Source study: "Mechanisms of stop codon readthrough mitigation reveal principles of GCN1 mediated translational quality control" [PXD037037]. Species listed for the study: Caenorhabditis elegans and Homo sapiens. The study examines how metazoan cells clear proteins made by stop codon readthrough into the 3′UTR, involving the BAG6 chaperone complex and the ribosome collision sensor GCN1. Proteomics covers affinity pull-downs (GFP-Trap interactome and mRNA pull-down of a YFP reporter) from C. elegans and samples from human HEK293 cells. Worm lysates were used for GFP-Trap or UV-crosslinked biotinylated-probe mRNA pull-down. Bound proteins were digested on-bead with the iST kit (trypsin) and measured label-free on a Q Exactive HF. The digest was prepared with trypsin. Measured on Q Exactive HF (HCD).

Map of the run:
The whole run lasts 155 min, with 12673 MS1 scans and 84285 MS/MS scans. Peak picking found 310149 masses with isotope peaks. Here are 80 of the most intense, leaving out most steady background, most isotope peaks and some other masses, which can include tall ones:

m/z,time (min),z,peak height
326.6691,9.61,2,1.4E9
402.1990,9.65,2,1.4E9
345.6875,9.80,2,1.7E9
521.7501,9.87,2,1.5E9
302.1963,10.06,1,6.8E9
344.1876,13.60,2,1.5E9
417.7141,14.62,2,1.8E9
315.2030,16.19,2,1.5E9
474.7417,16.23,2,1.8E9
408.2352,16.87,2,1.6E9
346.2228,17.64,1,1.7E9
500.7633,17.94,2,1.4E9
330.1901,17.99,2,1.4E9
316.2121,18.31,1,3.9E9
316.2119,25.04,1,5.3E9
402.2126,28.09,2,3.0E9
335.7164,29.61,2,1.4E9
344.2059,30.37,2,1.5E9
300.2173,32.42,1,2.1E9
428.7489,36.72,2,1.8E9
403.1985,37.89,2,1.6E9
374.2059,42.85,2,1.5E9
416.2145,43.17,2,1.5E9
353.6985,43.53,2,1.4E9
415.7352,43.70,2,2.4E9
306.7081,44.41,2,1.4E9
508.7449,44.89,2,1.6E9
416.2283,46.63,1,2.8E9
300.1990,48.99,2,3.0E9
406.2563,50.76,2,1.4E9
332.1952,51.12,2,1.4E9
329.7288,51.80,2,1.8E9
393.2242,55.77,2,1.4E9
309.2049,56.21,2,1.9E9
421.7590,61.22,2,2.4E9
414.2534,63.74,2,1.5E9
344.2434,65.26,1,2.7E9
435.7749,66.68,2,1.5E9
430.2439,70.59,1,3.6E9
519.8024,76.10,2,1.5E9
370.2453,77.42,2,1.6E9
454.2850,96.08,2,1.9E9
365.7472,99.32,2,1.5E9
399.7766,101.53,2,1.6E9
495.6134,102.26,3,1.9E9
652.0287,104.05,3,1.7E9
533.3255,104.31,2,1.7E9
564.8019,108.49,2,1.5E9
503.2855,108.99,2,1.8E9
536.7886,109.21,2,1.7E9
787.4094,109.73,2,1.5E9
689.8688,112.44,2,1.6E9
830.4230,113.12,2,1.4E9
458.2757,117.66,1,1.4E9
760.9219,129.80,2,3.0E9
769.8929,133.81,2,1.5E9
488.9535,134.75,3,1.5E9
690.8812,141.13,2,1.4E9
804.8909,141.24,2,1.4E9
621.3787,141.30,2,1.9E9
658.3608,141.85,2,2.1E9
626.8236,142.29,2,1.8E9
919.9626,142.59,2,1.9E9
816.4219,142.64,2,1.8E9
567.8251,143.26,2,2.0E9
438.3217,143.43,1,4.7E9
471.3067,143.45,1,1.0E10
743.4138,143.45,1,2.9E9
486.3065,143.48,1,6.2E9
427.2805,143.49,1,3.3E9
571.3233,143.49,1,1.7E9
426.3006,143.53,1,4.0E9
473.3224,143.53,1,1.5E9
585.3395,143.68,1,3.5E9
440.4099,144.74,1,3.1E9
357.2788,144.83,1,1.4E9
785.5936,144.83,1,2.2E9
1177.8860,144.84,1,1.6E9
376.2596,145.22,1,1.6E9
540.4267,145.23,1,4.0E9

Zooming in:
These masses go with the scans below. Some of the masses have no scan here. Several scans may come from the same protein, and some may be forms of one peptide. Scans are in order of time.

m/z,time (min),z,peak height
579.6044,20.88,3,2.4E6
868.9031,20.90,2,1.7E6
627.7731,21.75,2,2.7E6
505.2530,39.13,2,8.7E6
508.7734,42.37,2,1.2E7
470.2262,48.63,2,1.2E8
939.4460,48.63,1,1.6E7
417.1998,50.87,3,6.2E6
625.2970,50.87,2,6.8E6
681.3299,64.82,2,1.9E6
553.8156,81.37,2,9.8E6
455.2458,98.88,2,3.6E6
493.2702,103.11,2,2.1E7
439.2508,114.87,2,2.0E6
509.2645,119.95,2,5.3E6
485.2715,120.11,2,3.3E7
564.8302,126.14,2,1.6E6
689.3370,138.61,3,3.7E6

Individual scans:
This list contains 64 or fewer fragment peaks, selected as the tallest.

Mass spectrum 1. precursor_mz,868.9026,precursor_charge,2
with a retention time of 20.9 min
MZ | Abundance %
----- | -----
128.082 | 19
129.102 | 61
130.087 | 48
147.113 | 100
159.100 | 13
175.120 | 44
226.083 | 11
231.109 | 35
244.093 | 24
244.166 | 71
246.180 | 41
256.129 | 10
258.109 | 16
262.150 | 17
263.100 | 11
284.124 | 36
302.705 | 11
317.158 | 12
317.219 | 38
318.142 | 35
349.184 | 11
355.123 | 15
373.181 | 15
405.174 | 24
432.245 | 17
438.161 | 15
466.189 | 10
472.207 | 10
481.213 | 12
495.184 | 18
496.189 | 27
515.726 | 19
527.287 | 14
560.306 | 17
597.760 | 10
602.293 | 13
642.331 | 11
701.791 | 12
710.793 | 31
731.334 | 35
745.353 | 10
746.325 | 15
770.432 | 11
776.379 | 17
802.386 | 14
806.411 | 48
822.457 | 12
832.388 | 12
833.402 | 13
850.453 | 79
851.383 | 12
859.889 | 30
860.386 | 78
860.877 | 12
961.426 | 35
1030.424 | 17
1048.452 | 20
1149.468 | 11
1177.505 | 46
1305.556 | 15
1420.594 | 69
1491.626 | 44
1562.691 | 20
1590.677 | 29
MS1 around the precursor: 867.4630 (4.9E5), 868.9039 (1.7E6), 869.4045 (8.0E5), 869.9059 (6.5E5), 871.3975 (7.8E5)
Ranked matches: {"RSETGAEETSEQDAVK": "99%"}
What each peak is:
129.102: y1-18
130.087: y1-17
147.113: y1
244.093: internal QD
246.180: y2
258.109: internal EQ
317.219: y3
373.181: b3
432.245: y4
472.207: b9-18^2
481.213: b9^2
515.726: b10-18^2
560.306: y5
602.293: b6
701.791: b13-18^2
710.793: b13^2
731.334: b7
746.325: b14^2
776.379: y7
859.889: prec-18^2
860.386: b8
961.426: b9
1030.424: b10-18
1048.452: b10
1177.505: b11
1305.556: b12
1420.594: b13
1491.626: b14
1562.691: y15-18
1590.677: b15

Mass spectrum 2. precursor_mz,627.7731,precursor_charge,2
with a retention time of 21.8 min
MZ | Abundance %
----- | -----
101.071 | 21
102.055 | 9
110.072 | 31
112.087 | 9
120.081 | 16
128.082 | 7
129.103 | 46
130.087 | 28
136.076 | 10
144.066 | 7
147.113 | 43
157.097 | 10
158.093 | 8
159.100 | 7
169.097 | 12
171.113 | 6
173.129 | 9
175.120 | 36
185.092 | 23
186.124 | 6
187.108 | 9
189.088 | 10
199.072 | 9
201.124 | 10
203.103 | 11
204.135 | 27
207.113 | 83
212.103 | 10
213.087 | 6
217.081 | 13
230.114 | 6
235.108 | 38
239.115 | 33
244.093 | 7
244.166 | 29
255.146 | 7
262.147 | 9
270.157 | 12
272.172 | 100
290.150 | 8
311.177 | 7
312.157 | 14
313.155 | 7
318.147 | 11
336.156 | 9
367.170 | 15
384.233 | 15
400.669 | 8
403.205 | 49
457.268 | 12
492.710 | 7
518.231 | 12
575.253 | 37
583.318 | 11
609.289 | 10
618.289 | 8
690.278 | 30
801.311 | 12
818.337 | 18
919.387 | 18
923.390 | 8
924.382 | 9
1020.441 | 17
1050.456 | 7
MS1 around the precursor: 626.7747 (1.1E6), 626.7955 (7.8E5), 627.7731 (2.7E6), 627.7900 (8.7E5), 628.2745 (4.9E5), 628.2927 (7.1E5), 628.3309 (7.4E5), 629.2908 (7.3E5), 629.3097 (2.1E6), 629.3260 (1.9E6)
Ranked matches: {"SFTTQDGN[Deamidated]GGNR": "95%"}
What each peak is:
101.071: Imm-Q
112.087: Imm-R-17
120.081: Imm-F
158.093: y1-17
175.120: y1
207.113: a2
235.108: b2
318.147: b3-18
336.156: b3
400.669: y8-18^2
403.205: y4
518.231: y5
575.253: y6
690.278: y7
801.311: y8-17
818.337: y8
919.387: y9
1020.441: y10

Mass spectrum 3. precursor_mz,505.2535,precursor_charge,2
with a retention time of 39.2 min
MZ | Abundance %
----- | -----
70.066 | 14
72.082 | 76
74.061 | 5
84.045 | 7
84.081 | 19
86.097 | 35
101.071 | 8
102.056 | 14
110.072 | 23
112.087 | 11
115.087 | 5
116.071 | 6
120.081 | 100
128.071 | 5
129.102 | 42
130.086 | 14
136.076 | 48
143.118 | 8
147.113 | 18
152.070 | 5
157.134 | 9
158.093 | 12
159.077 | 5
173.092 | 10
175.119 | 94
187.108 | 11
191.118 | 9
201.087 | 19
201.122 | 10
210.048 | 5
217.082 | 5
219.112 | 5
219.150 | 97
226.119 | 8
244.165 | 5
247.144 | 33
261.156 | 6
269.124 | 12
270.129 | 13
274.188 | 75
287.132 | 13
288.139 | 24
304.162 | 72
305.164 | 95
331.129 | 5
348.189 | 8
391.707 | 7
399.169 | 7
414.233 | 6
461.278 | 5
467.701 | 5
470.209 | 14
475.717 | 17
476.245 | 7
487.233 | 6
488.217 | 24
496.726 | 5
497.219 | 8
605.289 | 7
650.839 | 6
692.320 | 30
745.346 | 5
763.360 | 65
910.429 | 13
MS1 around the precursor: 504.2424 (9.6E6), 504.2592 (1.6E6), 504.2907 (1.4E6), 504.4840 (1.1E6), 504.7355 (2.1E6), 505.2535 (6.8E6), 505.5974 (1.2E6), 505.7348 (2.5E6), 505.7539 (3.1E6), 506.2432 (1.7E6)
Ranked matches: {"VFASESDVR": "99%"}
What each peak is:
72.082: Imm-V
84.045: Imm-E-18
102.056: Imm-E
112.087: Imm-R-17
120.081: Imm-F
158.093: y1-17
159.077: internal AS
175.119: y1
191.118: internal FA-28
217.082: internal SE
219.112: internal FA
219.150: a2
247.144: b2
274.188: y2
476.245: y4
605.289: y5
692.320: y6
745.346: y7-18
763.360: y7
910.429: y8

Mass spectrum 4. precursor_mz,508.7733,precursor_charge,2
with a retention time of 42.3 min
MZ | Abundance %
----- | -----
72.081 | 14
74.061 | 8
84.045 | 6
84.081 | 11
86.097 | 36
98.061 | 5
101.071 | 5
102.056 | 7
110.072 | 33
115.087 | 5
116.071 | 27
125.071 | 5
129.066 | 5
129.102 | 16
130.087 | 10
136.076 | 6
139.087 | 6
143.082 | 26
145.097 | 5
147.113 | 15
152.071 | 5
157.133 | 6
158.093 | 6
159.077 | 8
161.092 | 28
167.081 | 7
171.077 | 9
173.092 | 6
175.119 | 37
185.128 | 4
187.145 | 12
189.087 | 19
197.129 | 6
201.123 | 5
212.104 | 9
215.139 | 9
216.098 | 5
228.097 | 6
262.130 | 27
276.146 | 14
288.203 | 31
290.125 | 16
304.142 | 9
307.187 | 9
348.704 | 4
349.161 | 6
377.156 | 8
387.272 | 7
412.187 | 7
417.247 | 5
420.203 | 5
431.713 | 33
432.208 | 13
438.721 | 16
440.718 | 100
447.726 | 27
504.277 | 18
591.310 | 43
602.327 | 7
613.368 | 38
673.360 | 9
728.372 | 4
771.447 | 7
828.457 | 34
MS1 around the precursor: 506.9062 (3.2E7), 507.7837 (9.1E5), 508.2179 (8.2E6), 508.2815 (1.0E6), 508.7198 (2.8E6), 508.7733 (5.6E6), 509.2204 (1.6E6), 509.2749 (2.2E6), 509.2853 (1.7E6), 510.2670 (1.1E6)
Ranked matches: {"STGGTPELVR": "99%"}
What each peak is:
72.081: Imm-V
74.061: Imm-T
84.045: Imm-E-18
86.097: Imm-L/I
102.056: Imm-E
158.093: y1-17
161.092: a2
171.077: b2-18
175.119: y1
189.087: b2
216.098: internal TGG
228.097: b3-18
307.187: y5^2
348.704: y6-18^2
387.272: y3
613.368: y5
828.457: y8

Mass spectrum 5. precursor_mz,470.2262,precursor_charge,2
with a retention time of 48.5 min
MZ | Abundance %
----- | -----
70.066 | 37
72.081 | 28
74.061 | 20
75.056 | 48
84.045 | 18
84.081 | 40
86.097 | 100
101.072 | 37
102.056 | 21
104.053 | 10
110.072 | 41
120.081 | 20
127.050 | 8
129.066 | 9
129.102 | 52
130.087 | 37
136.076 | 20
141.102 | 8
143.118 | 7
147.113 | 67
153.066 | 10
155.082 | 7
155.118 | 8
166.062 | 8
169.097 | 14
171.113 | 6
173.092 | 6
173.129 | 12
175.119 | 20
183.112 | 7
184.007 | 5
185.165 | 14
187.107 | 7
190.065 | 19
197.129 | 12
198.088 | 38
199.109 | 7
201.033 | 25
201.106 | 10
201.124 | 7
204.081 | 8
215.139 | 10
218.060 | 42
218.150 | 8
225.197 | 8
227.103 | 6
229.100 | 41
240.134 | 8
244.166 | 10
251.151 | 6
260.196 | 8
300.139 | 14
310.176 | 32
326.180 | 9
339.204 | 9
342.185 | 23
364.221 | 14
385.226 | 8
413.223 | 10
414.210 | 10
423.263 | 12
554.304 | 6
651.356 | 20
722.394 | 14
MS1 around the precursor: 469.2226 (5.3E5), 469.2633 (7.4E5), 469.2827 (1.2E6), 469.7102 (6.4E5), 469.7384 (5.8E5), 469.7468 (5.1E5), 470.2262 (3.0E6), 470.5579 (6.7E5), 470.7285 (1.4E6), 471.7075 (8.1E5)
Ranked matches: {"GC[Carbamidomethyl]APMIYK": "99%"}
What each peak is:
70.066: Imm-P
84.081: Imm-K-17
86.097: Imm-L/I
104.053: Imm-M
129.102: y1-18
130.087: y1-17
136.076: Imm-Y
147.113: y1
190.065: a2
218.060: b2
300.139: internal APM
310.176: y2
326.180: y5^2
342.185: internal PMI
413.223: internal APMI
423.263: y3
554.304: y4
651.356: y5
722.394: y6

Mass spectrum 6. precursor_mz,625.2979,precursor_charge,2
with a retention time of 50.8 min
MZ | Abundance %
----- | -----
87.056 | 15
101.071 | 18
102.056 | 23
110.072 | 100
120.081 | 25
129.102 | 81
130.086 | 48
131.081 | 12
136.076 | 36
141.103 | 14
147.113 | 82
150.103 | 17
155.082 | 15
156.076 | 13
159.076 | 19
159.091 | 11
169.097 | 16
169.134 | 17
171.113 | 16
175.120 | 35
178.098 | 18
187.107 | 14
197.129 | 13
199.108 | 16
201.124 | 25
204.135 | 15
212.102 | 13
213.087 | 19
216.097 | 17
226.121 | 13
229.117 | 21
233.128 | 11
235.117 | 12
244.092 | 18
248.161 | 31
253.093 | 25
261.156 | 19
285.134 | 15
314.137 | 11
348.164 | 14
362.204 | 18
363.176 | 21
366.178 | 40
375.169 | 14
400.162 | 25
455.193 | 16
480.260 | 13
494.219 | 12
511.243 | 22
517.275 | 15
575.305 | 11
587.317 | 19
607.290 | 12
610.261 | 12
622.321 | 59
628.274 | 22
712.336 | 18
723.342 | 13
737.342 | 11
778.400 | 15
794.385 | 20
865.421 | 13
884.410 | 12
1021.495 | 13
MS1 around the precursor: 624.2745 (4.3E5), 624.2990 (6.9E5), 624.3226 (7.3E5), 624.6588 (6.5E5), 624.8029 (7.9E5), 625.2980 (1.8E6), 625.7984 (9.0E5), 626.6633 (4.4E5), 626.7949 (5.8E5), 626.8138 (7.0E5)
Ranked matches: {"LDHFDPYNTK": "99%"}
What each peak is:
87.056: Imm-N
110.072: Imm-H
120.081: Imm-F
129.102: y1-18
130.086: y1-17
136.076: Imm-Y
147.113: y1
201.124: a2
213.087: internal DP
216.097: internal NT
229.117: b2
248.161: y2
253.093: internal DH
285.134: internal HF
348.164: b3-18
362.204: y3
366.178: b3
375.169: internal PYN
400.162: internal DHF
511.243: y8^2
610.261: b5-18
622.321: y5
628.274: b5
737.342: y6
884.410: y7

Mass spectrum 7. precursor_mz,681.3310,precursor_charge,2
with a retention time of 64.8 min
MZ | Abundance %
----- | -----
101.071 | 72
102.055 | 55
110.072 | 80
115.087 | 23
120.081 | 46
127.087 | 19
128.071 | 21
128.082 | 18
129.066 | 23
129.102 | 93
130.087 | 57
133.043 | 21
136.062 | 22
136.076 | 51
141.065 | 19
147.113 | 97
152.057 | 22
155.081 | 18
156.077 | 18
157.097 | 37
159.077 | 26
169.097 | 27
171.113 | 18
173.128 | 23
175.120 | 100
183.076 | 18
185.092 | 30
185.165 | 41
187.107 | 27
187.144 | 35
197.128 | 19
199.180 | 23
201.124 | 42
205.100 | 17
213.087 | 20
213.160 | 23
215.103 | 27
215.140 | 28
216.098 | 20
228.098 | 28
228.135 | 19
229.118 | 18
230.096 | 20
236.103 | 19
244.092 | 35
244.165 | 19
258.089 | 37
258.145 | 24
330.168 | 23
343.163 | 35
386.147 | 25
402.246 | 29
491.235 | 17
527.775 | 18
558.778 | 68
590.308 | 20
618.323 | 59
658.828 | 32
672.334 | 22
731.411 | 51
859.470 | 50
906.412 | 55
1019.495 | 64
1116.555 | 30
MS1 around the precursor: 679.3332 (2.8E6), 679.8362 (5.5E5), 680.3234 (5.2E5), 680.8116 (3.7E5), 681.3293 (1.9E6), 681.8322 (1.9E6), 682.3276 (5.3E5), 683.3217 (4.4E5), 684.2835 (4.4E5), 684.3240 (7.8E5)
Ranked matches: {"ASSPC[Carbamidomethyl]QITDNLR": "99%"}
What each peak is:
101.071: Imm-Q
133.043: Imm-C(cam)
141.065: b2-18
159.077: b2
175.120: y1
228.098: b3-18
330.168: internal ITD
343.163: b4
402.246: y3
558.778: y9^2
618.323: y5
672.334: prec-18^2
731.411: y6
859.470: y7
1019.495: y8
1116.555: y9

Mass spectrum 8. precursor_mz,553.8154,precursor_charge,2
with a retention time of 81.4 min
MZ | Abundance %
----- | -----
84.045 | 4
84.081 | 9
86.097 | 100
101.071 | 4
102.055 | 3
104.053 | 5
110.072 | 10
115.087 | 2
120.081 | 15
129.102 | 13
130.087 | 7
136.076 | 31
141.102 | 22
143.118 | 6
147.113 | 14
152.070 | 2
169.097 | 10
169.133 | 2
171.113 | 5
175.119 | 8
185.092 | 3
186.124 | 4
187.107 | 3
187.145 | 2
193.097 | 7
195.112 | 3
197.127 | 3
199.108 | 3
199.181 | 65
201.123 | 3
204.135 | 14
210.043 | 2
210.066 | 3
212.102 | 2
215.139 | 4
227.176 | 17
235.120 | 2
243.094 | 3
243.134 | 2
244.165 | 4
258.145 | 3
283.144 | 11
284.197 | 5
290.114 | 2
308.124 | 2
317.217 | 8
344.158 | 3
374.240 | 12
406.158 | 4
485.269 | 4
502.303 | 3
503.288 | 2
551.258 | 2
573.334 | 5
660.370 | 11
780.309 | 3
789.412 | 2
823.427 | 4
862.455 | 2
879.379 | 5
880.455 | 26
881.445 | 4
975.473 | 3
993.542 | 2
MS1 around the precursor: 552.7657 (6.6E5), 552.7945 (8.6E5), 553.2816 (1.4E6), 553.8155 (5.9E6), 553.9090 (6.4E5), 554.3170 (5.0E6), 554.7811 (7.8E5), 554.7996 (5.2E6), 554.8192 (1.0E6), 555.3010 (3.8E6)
Ranked matches: {"LLGYSAQGLGK": "99%"}
What each peak is:
84.045: Imm-Q-17
84.081: Imm-K-17
86.097: Imm-L/I
101.071: Imm-Q
129.102: y1-18
130.087: y1-17
136.076: Imm-Y
143.118: internal LG-28
147.113: y1
171.113: internal LG
186.124: y2-18
187.107: y2-17
199.181: a2
204.135: y2
227.176: b2
284.197: b3
290.114: internal GYS-18
308.124: internal GYS
317.217: y3
344.158: internal SAQG
374.240: y4
485.269: y5-17
502.303: y5
573.334: y6
660.370: y7
823.427: y8
862.455: y9-18
880.455: y9
993.542: y10

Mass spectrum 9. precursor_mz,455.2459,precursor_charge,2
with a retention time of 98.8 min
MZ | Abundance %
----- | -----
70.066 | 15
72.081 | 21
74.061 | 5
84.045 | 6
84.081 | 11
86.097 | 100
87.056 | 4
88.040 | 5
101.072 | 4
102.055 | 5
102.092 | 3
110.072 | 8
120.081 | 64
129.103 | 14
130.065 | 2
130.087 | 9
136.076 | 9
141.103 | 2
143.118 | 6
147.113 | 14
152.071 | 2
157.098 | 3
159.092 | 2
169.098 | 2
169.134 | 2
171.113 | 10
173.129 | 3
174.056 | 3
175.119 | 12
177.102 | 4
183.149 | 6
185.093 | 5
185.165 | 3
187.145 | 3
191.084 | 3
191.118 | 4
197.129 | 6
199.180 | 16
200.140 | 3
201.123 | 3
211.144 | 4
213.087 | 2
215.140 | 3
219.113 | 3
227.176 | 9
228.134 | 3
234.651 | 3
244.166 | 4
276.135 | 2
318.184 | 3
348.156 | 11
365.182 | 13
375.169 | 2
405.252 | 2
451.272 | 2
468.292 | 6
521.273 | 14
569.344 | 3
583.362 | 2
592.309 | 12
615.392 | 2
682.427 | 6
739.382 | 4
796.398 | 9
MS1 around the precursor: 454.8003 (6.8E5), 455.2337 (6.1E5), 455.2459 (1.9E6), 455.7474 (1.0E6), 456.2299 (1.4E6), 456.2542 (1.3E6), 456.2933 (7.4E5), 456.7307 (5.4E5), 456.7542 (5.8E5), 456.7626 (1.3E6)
Ranked matches: {"LGFAGVW[Dioxidation]K": "90%"}
What each peak is:
72.081: Imm-V
84.081: Imm-K-17
86.097: Imm-L/I
120.081: Imm-F
129.103: y1-18
130.087: y1-17
143.118: a2
147.113: y1
157.098: internal GV
159.092: Imm-W
171.113: b2
191.118: internal FA-28
219.113: internal FA
228.134: internal AGV
276.135: internal GFA
318.184: b3
348.156: y2-17
365.182: y2
375.169: internal GVW[Dioxidation]
521.273: y4
592.309: y5
739.382: y6
796.398: y7

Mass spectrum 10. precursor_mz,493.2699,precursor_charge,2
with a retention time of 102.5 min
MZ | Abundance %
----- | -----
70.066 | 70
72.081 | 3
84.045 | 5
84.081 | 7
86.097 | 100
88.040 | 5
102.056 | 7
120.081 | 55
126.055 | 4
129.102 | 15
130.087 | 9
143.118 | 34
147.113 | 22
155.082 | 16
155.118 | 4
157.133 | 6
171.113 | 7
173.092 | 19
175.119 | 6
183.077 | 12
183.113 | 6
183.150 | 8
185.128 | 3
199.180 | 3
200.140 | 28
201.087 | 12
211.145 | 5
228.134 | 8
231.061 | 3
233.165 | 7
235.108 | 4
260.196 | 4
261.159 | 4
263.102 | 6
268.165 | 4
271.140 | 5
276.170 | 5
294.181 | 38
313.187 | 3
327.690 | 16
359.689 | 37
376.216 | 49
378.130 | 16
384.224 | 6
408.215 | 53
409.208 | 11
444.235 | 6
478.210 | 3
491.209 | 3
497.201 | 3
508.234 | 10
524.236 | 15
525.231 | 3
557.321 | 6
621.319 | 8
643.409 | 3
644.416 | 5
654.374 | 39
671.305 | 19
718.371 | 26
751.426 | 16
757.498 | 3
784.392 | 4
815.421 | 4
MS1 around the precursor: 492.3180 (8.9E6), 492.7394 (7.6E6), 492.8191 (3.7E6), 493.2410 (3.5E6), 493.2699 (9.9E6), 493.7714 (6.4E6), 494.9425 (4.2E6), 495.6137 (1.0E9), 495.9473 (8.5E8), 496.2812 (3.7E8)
Ranked matches: {"GLPPLWM[Oxidation]R": "50%", "GLPPLW[Oxidation]MR": "10%", "anything else": "40%"}
What each peak is for the first candidate:
70.066: Imm-P
86.097: Imm-L/I
143.118: a2
171.113: b2
175.119: y1
268.165: b3
327.690: y5-64^2
359.689: y5^2
376.216: y6-64^2
408.215: y6^2
444.235: y3-64
491.209: y3-17
508.234: y3
557.321: y4-64
621.319: y4
654.374: y5-64
718.371: y5
751.426: y6-64
815.421: y6

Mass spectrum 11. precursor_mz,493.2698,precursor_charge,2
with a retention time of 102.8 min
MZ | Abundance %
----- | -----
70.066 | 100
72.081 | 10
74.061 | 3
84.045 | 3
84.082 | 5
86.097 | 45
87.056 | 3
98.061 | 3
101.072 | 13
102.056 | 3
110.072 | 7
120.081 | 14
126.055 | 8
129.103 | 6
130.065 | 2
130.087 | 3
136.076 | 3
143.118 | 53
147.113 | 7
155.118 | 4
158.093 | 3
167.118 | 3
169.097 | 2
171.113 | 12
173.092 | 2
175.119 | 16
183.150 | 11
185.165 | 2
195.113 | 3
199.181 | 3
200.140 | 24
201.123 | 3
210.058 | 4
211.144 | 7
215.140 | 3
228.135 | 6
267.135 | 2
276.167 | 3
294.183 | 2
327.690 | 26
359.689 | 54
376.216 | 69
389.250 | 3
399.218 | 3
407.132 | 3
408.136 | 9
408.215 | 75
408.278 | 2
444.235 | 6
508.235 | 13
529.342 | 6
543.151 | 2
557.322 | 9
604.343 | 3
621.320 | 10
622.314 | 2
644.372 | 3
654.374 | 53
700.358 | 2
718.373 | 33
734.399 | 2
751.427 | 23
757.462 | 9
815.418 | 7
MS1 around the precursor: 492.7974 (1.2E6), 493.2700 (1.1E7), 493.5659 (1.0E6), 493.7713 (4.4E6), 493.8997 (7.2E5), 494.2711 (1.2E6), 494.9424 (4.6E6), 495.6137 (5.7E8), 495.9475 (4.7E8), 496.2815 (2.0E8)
Ranked matches: {"GLPPLWM[Oxidation]R": "99%"}
What each peak is:
70.066: Imm-P
86.097: Imm-L/I
143.118: a2
158.093: y1-17
167.118: internal PP-28
171.113: b2
175.119: y1
183.150: internal LP-28
195.113: internal PP
211.144: internal LP
327.690: y5-64^2
359.689: y5^2
376.216: y6-64^2
408.215: y6^2
444.235: y3-64
508.235: y3
557.322: y4-64
621.320: y4
654.374: y5-64
718.373: y5
751.427: y6-64
815.418: y6

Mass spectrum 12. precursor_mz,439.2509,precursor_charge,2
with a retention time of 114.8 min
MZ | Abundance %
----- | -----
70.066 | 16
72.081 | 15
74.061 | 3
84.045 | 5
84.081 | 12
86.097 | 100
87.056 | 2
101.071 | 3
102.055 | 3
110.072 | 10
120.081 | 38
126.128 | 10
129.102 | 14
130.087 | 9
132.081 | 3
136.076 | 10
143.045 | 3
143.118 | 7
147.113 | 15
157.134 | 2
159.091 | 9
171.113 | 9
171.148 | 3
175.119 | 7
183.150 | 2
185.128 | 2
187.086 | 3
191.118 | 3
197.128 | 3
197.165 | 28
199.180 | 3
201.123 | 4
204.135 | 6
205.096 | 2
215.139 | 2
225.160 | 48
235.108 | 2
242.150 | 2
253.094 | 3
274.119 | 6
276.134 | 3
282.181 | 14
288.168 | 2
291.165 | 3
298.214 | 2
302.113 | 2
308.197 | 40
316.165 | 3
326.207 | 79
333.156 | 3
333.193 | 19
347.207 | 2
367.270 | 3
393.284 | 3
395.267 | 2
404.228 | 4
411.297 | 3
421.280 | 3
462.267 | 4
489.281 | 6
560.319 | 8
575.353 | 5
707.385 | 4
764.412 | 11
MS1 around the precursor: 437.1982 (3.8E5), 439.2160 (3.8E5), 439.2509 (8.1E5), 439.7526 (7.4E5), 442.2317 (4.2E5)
Against scan 9, this peptide measures about 31.99 Da lighter. Recurring here: scan 9's b2 and y1. Shifted by that mass: that scan's y2 to 333.193, y4 to 489.281, y5 to 560.319, y6 to 707.385, y7 to 764.412.
Ranked matches: {"LGFAGVWK": "99%"}
What each peak is:
72.081: Imm-V
84.081: Imm-K-17
86.097: Imm-L/I
120.081: Imm-F
129.102: y1-18
130.087: y1-17
143.118: a2
147.113: y1
159.091: Imm-W
171.113: b2
276.134: internal GFA
316.165: y2-17
333.156: internal GFAG
333.193: y2
489.281: y4
560.319: y5
707.385: y6
764.412: y7

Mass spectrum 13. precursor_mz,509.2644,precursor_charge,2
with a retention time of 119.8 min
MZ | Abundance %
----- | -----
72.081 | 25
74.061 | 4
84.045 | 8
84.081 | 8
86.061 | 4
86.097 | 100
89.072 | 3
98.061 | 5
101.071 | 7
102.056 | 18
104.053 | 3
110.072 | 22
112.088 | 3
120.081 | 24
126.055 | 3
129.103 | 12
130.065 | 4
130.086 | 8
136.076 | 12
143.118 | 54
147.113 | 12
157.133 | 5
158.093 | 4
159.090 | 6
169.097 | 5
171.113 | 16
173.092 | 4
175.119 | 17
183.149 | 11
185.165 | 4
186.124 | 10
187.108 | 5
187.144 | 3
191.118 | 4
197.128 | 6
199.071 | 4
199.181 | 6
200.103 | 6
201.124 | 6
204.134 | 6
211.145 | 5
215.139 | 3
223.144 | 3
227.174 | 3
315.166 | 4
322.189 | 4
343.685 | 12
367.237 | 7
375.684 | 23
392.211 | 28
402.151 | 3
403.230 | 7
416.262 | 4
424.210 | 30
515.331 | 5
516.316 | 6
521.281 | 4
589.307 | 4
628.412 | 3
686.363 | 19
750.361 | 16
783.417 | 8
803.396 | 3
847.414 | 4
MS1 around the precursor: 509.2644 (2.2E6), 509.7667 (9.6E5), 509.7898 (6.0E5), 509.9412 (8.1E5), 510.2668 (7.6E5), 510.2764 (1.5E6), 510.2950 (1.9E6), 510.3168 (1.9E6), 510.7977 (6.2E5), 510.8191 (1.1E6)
Ranked matches: no confident match

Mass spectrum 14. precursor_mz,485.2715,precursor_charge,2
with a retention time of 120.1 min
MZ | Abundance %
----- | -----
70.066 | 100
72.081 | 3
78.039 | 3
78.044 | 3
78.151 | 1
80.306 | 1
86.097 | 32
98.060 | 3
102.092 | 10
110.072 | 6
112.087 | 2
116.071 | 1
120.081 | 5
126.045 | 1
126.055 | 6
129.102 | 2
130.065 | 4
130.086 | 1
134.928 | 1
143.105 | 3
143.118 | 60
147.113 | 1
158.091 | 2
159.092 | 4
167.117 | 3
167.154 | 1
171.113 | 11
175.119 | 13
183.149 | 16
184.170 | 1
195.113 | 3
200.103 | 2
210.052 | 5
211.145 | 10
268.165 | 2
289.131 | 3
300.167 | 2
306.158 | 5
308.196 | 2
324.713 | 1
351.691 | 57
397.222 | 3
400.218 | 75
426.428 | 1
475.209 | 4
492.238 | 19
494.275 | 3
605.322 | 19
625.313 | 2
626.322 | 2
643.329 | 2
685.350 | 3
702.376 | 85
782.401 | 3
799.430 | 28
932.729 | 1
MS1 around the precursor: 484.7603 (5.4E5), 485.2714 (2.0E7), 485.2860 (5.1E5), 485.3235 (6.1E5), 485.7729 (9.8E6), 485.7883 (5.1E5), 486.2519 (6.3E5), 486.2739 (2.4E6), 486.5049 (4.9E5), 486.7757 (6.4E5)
Against scan 11, the neutral mass is about 16.00 Da lighter. The peaks in common include scan 11's b2 and y1. Moved by the same mass, divided by the ion's charge: that scan's y3 to 492.238, y4 to 605.322, y5 to 702.376, y5^2 to 351.691, y6 to 799.430.
Ranked matches: {"GLPPLWMR": "99%"}
What each peak is:
70.066: Imm-P
86.097: Imm-L/I
112.087: Imm-R-17
143.118: a2
158.091: y1-17
159.092: Imm-W
167.117: internal PP-28
171.113: b2
175.119: y1
183.149: internal LP-28
195.113: internal PP
211.145: internal LP
268.165: b3
289.131: y2-17
306.158: y2
308.196: internal LPP
351.691: y5^2
397.222: internal PLW
400.218: y6^2
475.209: y3-17
492.238: y3
494.275: internal PPLW
605.322: y4
625.313: internal PPLWM
685.350: y5-17
702.376: y5
782.401: y6-17
799.430: y6

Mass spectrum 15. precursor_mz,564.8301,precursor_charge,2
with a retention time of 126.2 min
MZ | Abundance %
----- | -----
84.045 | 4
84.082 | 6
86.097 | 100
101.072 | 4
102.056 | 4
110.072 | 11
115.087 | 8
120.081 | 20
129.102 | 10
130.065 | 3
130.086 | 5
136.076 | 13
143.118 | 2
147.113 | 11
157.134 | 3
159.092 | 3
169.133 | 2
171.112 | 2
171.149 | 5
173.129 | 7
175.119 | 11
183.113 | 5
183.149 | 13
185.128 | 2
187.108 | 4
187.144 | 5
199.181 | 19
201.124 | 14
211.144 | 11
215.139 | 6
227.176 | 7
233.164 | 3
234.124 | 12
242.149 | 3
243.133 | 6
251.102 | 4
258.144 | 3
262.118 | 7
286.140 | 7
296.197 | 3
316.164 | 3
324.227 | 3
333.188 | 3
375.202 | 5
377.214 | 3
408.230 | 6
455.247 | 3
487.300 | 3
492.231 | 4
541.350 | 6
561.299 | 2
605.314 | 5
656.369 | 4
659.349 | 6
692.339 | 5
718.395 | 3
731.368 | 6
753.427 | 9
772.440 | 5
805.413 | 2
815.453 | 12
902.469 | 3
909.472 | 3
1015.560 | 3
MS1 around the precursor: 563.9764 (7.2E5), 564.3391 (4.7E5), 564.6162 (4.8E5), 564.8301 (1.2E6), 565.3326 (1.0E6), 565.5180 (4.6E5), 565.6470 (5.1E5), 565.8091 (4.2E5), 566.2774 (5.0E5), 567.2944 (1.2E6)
Ranked matches: {"ISLPLLSEEK": "99%"}
What each peak is:
84.045: Imm-E-18
84.082: Imm-K-17
86.097: Imm-L/I
102.056: Imm-E
129.102: y1-18
130.086: y1-17
147.113: y1
173.129: a2
183.113: b2-18
201.124: b2
258.144: y2-18
296.197: b3-18
324.227: internal LPL
408.230: y7^2
492.231: y4
605.314: y5
718.395: y6
815.453: y7
1015.560: y9

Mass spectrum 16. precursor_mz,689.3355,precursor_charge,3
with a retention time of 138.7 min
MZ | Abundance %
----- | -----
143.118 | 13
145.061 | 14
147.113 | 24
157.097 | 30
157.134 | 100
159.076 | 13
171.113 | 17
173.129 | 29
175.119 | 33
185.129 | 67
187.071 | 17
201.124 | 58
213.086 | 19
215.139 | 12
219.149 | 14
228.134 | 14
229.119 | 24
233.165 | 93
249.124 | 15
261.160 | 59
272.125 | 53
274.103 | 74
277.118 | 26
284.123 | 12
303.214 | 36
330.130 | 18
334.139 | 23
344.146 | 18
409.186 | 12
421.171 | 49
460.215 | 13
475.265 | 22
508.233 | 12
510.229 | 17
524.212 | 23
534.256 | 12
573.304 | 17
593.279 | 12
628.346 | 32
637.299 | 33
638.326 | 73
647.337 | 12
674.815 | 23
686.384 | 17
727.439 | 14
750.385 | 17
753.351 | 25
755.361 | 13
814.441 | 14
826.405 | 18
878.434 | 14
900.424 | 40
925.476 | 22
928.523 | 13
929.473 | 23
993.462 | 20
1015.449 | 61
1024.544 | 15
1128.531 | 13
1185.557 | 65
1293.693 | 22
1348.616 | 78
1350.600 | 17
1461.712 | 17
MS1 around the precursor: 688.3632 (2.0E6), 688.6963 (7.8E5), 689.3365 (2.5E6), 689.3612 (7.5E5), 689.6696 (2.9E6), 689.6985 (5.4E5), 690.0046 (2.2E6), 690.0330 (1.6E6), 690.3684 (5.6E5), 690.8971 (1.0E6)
Ranked matches: {"LASGEFIYGIDFDYGDRK": "99%"}
What each peak is:
147.113: y1
157.134: a2
185.129: b2
274.103: internal SGE
303.214: y2
334.139: internal GEF
421.171: internal SGEF
475.265: y4
508.233: y8^2
593.279: y10^2
638.326: y5
674.815: y11^2
753.351: y6
900.424: y7
1015.449: y8
1128.531: y9
1185.557: y10
1348.616: y11
1461.712: y12

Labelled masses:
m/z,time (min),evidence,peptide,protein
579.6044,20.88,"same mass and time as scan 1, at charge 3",RSETGAEETSEQDAVK,C23G10.2
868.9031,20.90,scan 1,RSETGAEETSEQDAVK,C23G10.2
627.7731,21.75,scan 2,SFTTQDGN[Deamidated]GGNR,spat-2
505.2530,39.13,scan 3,VFASESDVR,lrp-1
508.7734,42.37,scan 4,STGGTPELVR,lrp-1
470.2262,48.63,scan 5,GC[Carbamidomethyl]APMIYK,F01G4.6
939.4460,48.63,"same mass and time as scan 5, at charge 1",GC[Carbamidomethyl]APMIYK,F01G4.6
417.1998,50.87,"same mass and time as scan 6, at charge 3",LDHFDPYNTK,F56F10.1
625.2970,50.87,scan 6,LDHFDPYNTK,F56F10.1
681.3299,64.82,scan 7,ASSPC[Carbamidomethyl]QITDNLR,lrp-1
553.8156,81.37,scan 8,LLGYSAQGLGK,F01G4.6
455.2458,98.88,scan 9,LGFAGVW[Dioxidation]K,F01G4.6
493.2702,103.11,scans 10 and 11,GLPPLWM[Oxidation]R,F01G4.6
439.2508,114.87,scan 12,LGFAGVWK,F01G4.6
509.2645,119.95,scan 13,not assigned,-
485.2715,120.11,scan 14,GLPPLWMR,F01G4.6
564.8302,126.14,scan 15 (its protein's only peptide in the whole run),ISLPLLSEEK,3'-5' exonuclease domain-containing protein (Q9NA69) (rests on one peptide)
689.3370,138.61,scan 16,LASGEFIYGIDFDYGDRK,lrp-1

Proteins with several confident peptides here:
- Scans 3, 4, 7 and 16: 4 peptides of Low-density lipoprotein receptor-related protein (lrp-1, Q04833). These scans cover residues 420-437, 2321-2330, 2396-2407 and 2710-2718 of its 4753 residues.
- Scans 5, 8, 9, 11, 12 and 14: 4 peptides of Phosphate carrier protein, mitochondrial (F01G4.6, P40614). These scans cover residues 105-115, 180-187, 197-204 and 284-291 of its 340 residues. Scan 10 may belong here too.